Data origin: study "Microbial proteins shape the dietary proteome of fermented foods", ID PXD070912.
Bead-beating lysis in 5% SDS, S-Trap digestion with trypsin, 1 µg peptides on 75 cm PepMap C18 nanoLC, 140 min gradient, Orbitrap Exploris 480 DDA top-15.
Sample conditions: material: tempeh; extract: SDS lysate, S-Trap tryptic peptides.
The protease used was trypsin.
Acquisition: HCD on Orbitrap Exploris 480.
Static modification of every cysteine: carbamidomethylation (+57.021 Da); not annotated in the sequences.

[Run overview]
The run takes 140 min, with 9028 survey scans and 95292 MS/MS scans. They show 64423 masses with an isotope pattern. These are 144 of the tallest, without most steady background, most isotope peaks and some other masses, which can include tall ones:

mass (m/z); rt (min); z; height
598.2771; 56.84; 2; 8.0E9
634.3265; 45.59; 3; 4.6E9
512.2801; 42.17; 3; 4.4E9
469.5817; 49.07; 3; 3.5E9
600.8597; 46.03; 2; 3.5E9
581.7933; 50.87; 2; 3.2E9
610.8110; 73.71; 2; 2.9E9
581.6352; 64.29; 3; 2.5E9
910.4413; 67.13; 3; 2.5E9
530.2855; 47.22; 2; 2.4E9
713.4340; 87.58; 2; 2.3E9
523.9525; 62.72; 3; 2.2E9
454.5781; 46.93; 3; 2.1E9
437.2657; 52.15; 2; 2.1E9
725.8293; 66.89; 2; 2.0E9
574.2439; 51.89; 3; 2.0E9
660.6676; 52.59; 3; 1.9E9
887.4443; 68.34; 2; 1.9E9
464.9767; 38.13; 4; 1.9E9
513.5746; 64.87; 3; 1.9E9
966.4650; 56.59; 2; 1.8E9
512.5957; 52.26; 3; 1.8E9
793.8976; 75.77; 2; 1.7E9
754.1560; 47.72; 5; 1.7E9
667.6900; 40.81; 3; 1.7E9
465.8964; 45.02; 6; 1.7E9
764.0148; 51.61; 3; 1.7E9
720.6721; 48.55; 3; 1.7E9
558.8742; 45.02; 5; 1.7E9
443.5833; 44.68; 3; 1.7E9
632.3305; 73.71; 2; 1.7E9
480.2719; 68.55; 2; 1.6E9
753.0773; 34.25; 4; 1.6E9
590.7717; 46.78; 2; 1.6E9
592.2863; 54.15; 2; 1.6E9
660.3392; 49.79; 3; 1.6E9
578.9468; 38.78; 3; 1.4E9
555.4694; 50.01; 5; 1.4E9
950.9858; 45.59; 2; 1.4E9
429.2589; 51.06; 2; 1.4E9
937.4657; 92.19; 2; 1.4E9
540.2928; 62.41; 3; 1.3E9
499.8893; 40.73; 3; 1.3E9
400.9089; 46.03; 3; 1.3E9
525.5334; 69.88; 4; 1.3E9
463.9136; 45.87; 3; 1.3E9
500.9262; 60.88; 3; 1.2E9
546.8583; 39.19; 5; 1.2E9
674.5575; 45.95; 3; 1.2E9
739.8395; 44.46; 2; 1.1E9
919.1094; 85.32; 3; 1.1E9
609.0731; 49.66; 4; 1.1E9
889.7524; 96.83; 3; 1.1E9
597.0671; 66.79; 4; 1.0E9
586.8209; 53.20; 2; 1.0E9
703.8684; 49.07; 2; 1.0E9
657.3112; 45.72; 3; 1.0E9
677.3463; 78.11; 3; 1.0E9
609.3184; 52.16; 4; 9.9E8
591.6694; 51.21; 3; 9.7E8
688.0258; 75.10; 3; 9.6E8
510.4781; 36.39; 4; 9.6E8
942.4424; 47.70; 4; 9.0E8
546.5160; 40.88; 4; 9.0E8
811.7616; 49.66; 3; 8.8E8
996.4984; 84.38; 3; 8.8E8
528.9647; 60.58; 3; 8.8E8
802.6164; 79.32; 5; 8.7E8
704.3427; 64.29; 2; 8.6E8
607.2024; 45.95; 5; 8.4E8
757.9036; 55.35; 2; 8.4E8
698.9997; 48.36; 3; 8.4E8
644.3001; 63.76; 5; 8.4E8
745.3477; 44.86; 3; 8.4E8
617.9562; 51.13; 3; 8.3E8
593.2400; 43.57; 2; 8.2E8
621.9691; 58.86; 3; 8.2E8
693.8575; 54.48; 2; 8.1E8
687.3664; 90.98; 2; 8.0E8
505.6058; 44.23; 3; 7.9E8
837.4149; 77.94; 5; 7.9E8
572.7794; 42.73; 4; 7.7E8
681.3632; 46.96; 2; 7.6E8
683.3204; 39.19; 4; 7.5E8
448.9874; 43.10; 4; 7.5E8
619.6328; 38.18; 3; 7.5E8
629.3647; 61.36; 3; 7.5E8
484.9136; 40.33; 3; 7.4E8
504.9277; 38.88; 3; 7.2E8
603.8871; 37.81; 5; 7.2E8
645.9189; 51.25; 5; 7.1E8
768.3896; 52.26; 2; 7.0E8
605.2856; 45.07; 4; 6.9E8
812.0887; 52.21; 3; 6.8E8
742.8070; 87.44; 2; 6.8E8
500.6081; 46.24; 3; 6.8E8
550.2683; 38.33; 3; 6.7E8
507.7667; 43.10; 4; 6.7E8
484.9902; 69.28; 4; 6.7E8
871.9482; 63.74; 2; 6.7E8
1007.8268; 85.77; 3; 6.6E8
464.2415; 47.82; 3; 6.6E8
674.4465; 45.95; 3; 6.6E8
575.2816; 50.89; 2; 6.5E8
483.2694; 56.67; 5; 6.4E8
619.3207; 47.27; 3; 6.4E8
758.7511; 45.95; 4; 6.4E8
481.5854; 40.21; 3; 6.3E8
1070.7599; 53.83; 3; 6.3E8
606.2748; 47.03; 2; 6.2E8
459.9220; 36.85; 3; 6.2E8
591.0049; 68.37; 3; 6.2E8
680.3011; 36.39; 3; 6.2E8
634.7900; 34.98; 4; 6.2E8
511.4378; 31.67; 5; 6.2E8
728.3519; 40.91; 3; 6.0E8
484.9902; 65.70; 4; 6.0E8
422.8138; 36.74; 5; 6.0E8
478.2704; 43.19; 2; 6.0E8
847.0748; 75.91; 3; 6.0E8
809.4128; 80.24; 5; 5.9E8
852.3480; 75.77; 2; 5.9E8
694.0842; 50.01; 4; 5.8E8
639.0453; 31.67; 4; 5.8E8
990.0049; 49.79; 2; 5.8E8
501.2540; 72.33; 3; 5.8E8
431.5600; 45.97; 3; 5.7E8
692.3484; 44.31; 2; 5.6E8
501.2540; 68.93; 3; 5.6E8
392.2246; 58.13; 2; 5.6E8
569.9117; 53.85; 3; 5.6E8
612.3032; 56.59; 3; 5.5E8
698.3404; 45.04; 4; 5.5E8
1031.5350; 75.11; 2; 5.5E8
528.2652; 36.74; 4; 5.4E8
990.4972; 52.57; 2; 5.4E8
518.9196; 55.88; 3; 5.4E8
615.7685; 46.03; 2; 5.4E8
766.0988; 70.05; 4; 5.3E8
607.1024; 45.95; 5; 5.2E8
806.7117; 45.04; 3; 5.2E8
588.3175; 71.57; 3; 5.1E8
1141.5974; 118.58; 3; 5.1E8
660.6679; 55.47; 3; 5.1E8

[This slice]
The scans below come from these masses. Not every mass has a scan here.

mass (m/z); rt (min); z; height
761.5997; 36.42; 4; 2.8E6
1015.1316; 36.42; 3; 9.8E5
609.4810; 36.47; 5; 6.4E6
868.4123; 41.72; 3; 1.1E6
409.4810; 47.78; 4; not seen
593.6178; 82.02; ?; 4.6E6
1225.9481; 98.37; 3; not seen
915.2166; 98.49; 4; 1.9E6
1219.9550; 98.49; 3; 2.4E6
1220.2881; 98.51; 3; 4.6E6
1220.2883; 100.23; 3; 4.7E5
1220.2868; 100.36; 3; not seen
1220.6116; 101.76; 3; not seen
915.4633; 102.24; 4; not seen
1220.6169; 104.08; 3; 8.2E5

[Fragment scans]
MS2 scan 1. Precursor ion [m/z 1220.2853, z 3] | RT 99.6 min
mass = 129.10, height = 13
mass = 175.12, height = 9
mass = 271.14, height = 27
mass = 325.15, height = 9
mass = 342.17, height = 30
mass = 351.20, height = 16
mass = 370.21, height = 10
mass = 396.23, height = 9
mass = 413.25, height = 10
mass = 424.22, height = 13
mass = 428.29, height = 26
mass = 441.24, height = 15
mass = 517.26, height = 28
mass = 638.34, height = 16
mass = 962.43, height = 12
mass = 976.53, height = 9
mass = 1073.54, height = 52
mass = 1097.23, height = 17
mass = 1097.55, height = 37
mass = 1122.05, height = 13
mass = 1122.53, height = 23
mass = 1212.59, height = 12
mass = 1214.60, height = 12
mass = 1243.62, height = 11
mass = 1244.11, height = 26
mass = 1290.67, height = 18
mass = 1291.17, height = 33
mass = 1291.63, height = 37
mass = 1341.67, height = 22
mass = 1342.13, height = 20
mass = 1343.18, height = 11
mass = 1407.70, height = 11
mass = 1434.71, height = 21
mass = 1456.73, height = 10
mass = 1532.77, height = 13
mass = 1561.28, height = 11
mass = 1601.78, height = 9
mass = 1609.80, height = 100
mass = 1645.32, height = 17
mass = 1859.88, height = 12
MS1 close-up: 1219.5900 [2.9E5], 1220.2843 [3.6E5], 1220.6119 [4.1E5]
Proposed sequence: VNGVAPGPVWTPIQPASKPAEMIQN[Deamidated]LGCEVPMNR (fair) or VNGVAPGPVWTPIQPASKPAEMIQ[Deamidated]NLGCEVPMNR (speculative)
Annotation (first sequence): 175.12 -> y1, 517.26 -> y4, 962.43 -> y8, 1859.88 -> y16, 1122.05 -> y20(2+), 1291.17 -> y23(2+), 1341.67 -> y24(2+), 1434.71 -> y25(2+), 1532.77 -> y27(2+), 1561.28 -> y28(2+), 1609.80 -> y29(2+), 1645.32 -> y30(2+), 271.14 -> b3, 370.21 -> b4, 441.24 -> b5, 424.22 -> b5-NH3, 1214.60 -> precursor-NH3(3+), 351.20 -> internal-PGPV, 638.34 -> internal-PGPVWT

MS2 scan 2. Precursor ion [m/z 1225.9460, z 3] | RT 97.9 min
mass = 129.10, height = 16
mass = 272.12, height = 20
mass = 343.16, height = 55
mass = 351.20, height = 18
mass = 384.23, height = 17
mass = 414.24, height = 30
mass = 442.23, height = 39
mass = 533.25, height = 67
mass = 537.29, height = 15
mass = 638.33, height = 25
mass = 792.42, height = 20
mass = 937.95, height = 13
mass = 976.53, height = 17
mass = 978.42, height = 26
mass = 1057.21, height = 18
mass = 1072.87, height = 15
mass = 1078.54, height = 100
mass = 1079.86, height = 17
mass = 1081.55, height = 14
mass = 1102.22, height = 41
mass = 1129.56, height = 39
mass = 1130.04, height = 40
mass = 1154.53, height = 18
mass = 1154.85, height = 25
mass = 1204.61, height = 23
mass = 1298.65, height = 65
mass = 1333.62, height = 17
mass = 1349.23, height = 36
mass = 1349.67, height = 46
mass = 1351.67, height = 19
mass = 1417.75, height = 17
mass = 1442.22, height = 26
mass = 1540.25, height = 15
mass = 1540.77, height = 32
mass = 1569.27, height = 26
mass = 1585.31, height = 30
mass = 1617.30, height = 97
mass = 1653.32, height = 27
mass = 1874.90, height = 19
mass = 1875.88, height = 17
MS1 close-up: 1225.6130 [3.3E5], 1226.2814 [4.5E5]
Proposed sequence: VN[Deamidated]GVAPGPVWTPIQPASKPAEMIQNLGCEVPM[Oxidation]NR with an M+1 precursor (good)
Annotation: 533.25 -> y4, 978.42 -> y8, 1333.62 -> y11, 937.95 -> y16(2+), 1129.56 -> y20(2+), 1298.65 -> y23(2+), 1442.22 -> y25(2+), 1540.25 -> y27(2+), 1617.30 -> y29(2+), 272.12 -> b3, 442.23 -> b5, 792.42 -> b9, 1417.75 -> b14, 1349.23 -> b26(2+), 1585.31 -> y29-CH4SO(2+), 976.53 -> b20-NH3(2+), 414.24 -> a5, 351.20 -> internal-PGPV, 384.23 -> internal-PASK, 537.29 -> internal-PGPVW, 638.33 -> internal-PGPVWT

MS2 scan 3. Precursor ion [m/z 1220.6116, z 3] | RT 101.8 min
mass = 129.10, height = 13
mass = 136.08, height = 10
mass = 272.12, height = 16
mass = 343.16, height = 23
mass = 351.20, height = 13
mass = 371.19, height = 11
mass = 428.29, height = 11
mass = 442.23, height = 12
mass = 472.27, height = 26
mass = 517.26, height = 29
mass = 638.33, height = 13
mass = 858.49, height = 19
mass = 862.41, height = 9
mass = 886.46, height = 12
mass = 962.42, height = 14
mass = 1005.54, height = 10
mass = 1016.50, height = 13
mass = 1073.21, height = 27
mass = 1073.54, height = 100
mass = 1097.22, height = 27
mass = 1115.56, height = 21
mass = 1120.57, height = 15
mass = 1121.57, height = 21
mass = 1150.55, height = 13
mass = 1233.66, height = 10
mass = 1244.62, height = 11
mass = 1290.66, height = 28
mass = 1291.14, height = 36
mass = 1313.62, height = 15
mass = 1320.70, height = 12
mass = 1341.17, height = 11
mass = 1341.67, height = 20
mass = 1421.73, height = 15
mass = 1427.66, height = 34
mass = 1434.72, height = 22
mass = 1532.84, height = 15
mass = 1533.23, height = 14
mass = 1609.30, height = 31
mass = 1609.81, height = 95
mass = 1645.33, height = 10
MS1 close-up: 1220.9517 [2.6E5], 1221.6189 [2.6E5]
Proposed sequence: VN[Deamidated]GVAPGPVWTPIQ[Deamidated]PASKPAEMIQNLGCEVPMNR (fair) or VN[Deamidated]GVAPGPVWTPIQPASKPAEMIQN[Deamidated]LGCEVPMNR (speculative)
Annotation (first sequence): 517.26 -> y4, 962.42 -> y8, 1291.14 -> y23(2+), 1341.67 -> y24(2+), 1434.72 -> y25(2+), 1609.81 -> y29(2+), 1645.33 -> y30(2+), 272.12 -> b3, 371.19 -> b4, 442.23 -> b5, 1115.56 -> b22(2+), 1341.17 -> b26-NH3(2+), 351.20 -> internal-PGPV, 638.33 -> internal-PGPVWT

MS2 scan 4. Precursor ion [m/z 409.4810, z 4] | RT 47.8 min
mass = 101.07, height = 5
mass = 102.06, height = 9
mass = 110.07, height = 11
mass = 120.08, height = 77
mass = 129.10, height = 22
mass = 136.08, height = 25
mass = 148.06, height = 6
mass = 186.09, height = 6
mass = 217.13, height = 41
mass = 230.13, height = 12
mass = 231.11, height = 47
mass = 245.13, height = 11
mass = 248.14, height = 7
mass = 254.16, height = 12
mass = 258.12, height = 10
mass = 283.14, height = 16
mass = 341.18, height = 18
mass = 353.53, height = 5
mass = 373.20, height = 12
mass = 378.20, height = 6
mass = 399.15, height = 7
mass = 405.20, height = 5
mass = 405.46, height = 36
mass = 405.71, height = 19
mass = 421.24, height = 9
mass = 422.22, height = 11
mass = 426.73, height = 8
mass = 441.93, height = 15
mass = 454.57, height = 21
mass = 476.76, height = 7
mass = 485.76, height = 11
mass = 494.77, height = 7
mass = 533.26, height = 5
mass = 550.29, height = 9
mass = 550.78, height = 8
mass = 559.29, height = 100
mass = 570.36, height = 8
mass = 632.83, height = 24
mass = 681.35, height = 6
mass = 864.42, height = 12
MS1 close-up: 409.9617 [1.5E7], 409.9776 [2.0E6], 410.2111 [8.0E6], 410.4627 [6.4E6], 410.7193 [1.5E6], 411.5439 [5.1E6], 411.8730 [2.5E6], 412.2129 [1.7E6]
Proposed sequence: FYPADDVKKPLVNK with an M+1 precursor (speculative)
Annotation: 570.36 -> y5, 441.93 -> y12(3+), 129.10 -> y1-H2O, 283.14 -> a2, 399.15 -> internal-PADD, 120.08 -> F immonium, 136.08 -> Y immonium

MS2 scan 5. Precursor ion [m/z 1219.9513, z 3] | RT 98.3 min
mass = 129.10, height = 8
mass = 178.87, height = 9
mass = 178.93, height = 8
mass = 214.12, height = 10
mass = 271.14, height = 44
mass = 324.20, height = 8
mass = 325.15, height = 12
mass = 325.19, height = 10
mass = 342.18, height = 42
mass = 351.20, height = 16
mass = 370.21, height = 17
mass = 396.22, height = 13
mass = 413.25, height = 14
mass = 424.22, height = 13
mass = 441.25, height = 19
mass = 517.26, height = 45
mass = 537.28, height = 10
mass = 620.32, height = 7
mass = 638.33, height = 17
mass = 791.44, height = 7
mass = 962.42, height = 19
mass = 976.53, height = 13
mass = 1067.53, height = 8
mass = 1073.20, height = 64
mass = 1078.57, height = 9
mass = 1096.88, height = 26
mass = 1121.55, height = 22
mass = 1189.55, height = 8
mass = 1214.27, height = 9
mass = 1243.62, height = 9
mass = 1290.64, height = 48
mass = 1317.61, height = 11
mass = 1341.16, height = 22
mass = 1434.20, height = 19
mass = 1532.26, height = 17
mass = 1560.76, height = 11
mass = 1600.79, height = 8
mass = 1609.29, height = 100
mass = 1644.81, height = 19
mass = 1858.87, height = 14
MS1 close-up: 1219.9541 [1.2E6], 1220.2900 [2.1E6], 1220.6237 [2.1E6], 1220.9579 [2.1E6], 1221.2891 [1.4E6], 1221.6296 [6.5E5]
Proposed sequence: VNGVAPGPVWTPIQPASKPAEMIQNLGCEVPMNR (good)
Annotation: 517.26 -> y4, 962.42 -> y8, 1189.55 -> y10, 1317.61 -> y11, 1858.87 -> y16, 1121.55 -> y20(2+), 1290.64 -> y23(2+), 1341.16 -> y24(2+), 1434.20 -> y25(2+), 1532.26 -> y27(2+), 1560.76 -> y28(2+), 1609.29 -> y29(2+), 1644.81 -> y30(2+), 214.12 -> b2, 271.14 -> b3, 370.21 -> b4, 441.25 -> b5, 791.44 -> b9, 1078.57 -> b11, 1600.79 -> y29-NH3(2+), 424.22 -> b5-NH3, 413.25 -> a5, 1214.27 -> precursor-NH3(3+), 325.19 -> internal-GVAP, 342.18 -> internal-NGVA, 351.20 -> internal-PGPV, 537.28 -> internal-PGPVW, 638.33 -> internal-PGPVWT

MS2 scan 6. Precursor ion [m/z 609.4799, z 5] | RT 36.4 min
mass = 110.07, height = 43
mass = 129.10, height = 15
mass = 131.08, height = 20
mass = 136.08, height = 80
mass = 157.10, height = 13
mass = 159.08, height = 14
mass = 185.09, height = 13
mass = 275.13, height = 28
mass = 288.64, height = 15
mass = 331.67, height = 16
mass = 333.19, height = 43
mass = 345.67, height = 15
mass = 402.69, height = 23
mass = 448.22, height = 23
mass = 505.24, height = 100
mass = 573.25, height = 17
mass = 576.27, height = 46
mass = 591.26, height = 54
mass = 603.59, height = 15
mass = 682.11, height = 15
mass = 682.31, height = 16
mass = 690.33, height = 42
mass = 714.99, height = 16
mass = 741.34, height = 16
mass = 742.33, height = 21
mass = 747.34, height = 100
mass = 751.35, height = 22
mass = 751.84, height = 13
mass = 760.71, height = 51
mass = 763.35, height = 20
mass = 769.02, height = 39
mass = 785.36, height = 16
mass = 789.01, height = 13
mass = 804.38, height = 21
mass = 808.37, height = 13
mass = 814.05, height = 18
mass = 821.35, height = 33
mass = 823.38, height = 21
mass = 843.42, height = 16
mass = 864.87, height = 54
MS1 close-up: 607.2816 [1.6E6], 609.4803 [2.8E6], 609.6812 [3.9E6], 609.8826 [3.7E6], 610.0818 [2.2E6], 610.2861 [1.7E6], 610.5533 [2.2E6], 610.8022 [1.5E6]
Proposed sequence: HHGTTGVNPGIDTHNQQHGTTGGYAGDTGR (good)
Annotation: 333.19 -> y3, 448.22 -> y4, 505.24 -> y5, 576.27 -> y6, 288.64 -> y6(2+), 714.99 -> y21(3+), 747.34 -> y22(3+), 785.36 -> y23(3+), 275.13 -> b2, 591.26 -> b6, 690.33 -> b7, 345.67 -> b7(2+), 804.38 -> b8, 402.69 -> b8(2+), 769.02 -> b23(3+), 823.38 -> b24(3+), 573.25 -> b6-H2O, 129.10 -> internal-GV-CO, 131.08 -> internal-GT-CO, 157.10 -> internal-GV, 159.08 -> internal-GT, 110.07 -> H immonium, 136.08 -> Y immonium

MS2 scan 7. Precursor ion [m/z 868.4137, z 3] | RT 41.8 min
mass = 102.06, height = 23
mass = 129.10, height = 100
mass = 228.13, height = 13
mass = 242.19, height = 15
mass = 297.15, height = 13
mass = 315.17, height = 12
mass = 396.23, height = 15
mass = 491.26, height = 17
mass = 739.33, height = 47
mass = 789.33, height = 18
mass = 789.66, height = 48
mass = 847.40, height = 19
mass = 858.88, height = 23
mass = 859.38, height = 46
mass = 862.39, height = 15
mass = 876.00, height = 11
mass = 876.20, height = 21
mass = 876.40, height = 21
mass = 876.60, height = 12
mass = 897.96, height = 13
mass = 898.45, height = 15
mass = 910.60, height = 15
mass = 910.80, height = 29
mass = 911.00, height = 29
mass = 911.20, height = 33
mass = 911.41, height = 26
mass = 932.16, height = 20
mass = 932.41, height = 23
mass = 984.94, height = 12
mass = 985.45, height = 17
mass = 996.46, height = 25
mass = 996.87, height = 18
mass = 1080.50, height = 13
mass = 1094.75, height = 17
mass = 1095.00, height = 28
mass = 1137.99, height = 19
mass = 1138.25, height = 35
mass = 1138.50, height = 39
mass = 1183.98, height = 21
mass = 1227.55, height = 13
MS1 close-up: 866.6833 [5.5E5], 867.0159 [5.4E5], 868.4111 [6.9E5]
Proposed sequence: unidentified

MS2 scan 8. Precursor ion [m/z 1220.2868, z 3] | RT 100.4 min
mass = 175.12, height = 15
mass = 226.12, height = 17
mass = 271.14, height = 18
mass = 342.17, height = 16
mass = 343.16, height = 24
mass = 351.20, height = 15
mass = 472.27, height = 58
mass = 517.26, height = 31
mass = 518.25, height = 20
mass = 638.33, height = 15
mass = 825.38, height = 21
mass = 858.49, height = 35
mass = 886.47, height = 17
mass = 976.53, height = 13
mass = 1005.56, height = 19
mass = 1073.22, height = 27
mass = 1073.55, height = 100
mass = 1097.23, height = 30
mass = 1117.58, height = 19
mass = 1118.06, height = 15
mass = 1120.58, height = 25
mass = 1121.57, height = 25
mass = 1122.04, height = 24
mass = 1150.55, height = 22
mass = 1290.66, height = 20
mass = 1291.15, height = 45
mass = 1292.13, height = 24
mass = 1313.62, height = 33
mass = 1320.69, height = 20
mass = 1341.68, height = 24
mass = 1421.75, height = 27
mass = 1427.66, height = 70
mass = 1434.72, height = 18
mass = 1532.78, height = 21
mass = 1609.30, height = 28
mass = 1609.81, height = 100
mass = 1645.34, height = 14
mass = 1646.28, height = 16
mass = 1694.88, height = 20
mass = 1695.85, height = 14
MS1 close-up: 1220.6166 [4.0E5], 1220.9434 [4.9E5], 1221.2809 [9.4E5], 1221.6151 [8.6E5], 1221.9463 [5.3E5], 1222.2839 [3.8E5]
Relative to scan 5, this peptide measures about 1.01 Da heavier. Recurring here: scan 5's b3. Moved by the same mass, divided by the ion's charge: scan 5's y20(2+) to 1122.04, y23(2+) to 1291.15, y24(2+) to 1341.68, y25(2+) to 1434.72, y27(2+) to 1532.78.
Proposed sequence: VNGVAPGPVWTPIQPASKPAEMIQNLGCEVPMN[Deamidated]R (fair) or VNGVAPGPVWTPIQPASKPAEMIQN[Deamidated]LGCEVPMNR (speculative)
Annotation (first sequence): 175.12 -> y1, 518.25 -> y4, 1122.04 -> y20(2+), 1291.15 -> y23(2+), 1341.68 -> y24(2+), 1434.72 -> y25(2+), 1532.78 -> y27(2+), 1609.81 -> y29(2+), 1645.34 -> y30(2+), 1694.88 -> y31(2+), 271.14 -> b3

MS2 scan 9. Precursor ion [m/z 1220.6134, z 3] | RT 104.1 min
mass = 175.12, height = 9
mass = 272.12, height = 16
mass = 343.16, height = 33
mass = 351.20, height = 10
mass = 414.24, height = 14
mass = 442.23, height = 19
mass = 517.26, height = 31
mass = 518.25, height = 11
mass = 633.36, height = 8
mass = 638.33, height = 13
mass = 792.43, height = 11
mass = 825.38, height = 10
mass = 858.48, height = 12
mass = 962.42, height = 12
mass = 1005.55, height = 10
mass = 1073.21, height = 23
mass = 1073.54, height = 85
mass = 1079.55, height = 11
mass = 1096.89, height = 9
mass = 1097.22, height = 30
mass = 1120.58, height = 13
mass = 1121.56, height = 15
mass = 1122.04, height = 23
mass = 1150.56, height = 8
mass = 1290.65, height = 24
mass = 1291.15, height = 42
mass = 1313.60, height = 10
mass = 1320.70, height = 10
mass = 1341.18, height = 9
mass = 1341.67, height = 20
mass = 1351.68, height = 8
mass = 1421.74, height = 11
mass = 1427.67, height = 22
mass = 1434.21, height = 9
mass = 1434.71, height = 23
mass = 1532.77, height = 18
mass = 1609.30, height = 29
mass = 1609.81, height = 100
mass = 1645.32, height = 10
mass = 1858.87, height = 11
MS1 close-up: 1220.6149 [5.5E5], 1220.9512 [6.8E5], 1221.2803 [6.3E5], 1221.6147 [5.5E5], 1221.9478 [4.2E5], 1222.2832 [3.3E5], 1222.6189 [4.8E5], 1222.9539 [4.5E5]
Compared with scan 5, the neutral mass is about 1.99 Da heavier. Shared peaks include scan 5's y4, y8, y16 and y20(2+).
Proposed sequence: VN[Deamidated]GVAPGPVWTPIQ[Deamidated]PASKPAEMIQNLGCEVPMNR (tentative) or VN[Deamidated]GVAPGPVWTPIQPASKPAEMIQN[Deamidated]LGCEVPMNR (speculative) or VN[Deamidated]GVAPGPVWTPIQPASKPAEMIQ[Deamidated]NLGCEVPMNR (speculative)
Annotation (first sequence): 175.12 -> y1, 517.26 -> y4, 962.42 -> y8, 1858.87 -> y16, 1121.56 -> y20(2+), 1291.15 -> y23(2+), 1341.67 -> y24(2+), 1434.71 -> y25(2+), 1532.77 -> y27(2+), 1609.81 -> y29(2+), 1645.32 -> y30(2+), 272.12 -> b3, 442.23 -> b5, 792.43 -> b9, 1079.55 -> b11, 1341.18 -> b26-NH3(2+), 414.24 -> a5, 351.20 -> internal-PGPV, 638.33 -> internal-PGPVWT

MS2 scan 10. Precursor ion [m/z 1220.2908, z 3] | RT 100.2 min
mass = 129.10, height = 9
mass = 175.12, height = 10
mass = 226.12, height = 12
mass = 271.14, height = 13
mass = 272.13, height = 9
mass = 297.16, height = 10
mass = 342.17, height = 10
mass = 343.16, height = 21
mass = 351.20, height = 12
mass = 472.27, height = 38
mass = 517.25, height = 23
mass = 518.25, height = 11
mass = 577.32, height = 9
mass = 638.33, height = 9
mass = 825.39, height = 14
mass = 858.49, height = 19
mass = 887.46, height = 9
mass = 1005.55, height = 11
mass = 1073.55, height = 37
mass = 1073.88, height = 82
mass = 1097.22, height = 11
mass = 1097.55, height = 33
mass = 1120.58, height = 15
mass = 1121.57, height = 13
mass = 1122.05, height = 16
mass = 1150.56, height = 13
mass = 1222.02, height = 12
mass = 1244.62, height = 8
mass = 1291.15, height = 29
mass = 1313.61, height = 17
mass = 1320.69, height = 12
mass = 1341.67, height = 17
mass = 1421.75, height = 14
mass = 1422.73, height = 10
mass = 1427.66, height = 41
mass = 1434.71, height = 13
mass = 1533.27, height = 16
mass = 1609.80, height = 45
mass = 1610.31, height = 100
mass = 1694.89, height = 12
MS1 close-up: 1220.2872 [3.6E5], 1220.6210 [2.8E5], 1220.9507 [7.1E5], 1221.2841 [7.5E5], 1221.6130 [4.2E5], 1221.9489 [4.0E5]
Proposed sequence: VNGVAPGPVWTPIQPASKPAEMIQN[Deamidated]LGCEVPMNR (speculative) or VNGVAPGPVWTPIQPASKPAEMIQ[Deamidated]NLGCEVPMNR (speculative) or VNGVAPGPVWTPIQPASKPAEMIQNLGCEVPMN[Deamidated]R (speculative) or VNGVAPGPVWTPIQ[Deamidated]PASKPAEMIQNLGCEVPMNR (speculative)
Annotation (first sequence): 175.12 -> y1, 517.25 -> y4, 1122.05 -> y20(2+), 1291.15 -> y23(2+), 1341.67 -> y24(2+), 1434.71 -> y25(2+), 1609.80 -> y29(2+), 1694.89 -> y31(2+), 271.14 -> b3, 577.32 -> b7-H2O, 226.12 -> internal-APG, 297.16 -> internal-QPA, 351.20 -> internal-PGPV, 638.33 -> internal-PGPVWT, 1610.31 -> y29(2+)+i

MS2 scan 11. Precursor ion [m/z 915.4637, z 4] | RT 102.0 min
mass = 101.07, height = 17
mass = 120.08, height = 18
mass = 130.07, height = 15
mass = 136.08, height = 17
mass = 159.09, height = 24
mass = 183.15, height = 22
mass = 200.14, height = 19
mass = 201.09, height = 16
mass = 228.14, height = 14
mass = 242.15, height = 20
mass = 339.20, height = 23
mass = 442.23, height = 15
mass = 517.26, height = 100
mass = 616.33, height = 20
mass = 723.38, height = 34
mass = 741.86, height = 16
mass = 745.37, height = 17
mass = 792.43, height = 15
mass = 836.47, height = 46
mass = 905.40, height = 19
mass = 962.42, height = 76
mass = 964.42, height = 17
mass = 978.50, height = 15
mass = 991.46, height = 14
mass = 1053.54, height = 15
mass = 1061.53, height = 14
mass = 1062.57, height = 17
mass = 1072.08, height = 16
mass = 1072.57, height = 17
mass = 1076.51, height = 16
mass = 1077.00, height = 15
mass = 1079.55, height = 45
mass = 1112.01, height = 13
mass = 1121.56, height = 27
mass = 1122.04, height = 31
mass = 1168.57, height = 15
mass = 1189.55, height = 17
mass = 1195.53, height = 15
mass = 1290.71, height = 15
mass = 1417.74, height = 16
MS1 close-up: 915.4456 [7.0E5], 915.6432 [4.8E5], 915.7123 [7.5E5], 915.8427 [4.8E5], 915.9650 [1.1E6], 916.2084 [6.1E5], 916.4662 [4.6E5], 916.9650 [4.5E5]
Against scan 5, this peptide measures about 0.99 Da heavier. Shared peaks include scan 5's y4, y8, y10 and y20(2+). Moved by the same mass: that scan's b5 to 442.23, b9 to 792.43, b11 to 1079.55.
Proposed sequence: VN[Deamidated]GVAPGPVWTPIQPASKPAEMIQNLGCEVPMNR (good)
Annotation: 517.26 -> y4, 616.33 -> y5, 745.37 -> y6, 905.40 -> y7, 962.42 -> y8, 1189.55 -> y10, 1121.56 -> y20(2+), 442.23 -> b5, 792.43 -> b9, 978.50 -> b10, 1079.55 -> b11, 1417.74 -> b14, 1061.53 -> b11-H2O, 200.14 -> internal-NL-CO, 201.09 -> internal-AE, 228.14 -> internal-NL, 242.15 -> internal-IQ, 339.20 -> internal-PIQ, 101.07 -> Q immonium, 159.09 -> W immonium

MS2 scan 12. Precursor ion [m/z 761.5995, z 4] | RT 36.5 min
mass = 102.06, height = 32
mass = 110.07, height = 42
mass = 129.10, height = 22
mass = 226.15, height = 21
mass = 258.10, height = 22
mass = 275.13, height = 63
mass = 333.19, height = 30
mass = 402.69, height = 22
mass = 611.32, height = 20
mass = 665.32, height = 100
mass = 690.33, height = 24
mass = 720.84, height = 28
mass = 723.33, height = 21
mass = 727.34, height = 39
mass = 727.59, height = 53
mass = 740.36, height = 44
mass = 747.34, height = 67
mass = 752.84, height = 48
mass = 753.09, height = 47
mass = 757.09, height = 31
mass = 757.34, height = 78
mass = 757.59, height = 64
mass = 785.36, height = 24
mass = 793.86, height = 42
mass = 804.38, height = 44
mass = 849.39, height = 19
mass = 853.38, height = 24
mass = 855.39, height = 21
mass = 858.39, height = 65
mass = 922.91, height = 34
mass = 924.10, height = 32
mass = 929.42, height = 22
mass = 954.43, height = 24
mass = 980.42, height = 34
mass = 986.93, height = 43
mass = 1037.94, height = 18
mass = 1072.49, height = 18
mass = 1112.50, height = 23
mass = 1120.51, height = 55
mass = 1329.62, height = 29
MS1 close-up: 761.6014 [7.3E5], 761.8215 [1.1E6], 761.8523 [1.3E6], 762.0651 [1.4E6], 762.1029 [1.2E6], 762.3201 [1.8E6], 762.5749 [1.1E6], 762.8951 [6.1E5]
The same neutral mass as scan 6, in a different charge state and at about the same time. The peaks in common include that scan's b2, b7, b8, b8(2+), y3, y22(3+) and y23(3+).
Proposed sequence: HHGTTGVNPGIDTHNQQHGTTGGYAGDTGR (good)
Annotation: 333.19 -> y3, 853.38 -> y9, 954.43 -> y10, 1112.50 -> y12, 929.42 -> y18(2+), 986.93 -> y19(2+), 1120.51 -> y22(2+), 747.34 -> y22(3+), 785.36 -> y23(3+), 727.34 -> y29(4+), 275.13 -> b2, 690.33 -> b7, 804.38 -> b8, 402.69 -> b8(2+), 757.09 -> precursor-H2O(4+), 757.34 -> precursor-NH3(4+), 110.07 -> H immonium, 727.59 -> y29(4+)+i, 757.59 -> precursor-NH3(4+)+i

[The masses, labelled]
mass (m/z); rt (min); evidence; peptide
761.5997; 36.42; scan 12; HHGTTGVNPGIDTHNQQHGTTGGYAGDTGR
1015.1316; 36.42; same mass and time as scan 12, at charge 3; HHGTTGVNPGIDTHNQQHGTTGGYAGDTGR
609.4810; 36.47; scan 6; HHGTTGVNPGIDTHNQQHGTTGGYAGDTGR
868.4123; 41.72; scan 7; unlabelled
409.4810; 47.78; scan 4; FYPADDVKKPLVNK with an M+1 precursor (only a guess)
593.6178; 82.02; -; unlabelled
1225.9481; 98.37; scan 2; VN[Deamidated]GVAPGPVWTPIQPASKPAEMIQNLGCEVPM[Oxidation]NR with an M+1 precursor
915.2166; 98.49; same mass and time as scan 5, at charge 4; VNGVAPGPVWTPIQPASKPAEMIQNLGCEVPMNR
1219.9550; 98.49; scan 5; VNGVAPGPVWTPIQPASKPAEMIQNLGCEVPMNR
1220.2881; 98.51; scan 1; VNGVAPGPVWTPIQPASKPAEMIQN[Deamidated]LGCEVPMNR (site uncertain)
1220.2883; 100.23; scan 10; VNGVAPGPVWTPIQPASKPAEMIQN[Deamidated]LGCEVPMNR (only a guess)
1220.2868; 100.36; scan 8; VNGVAPGPVWTPIQPASKPAEMIQNLGCEVPMN[Deamidated]R (uncertain)
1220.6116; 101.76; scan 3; VN[Deamidated]GVAPGPVWTPIQ[Deamidated]PASKPAEMIQNLGCEVPMNR (site uncertain)
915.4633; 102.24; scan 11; VN[Deamidated]GVAPGPVWTPIQPASKPAEMIQNLGCEVPMNR
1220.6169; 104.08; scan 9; VN[Deamidated]GVAPGPVWTPIQ[Deamidated]PASKPAEMIQNLGCEVPMNR (site uncertain)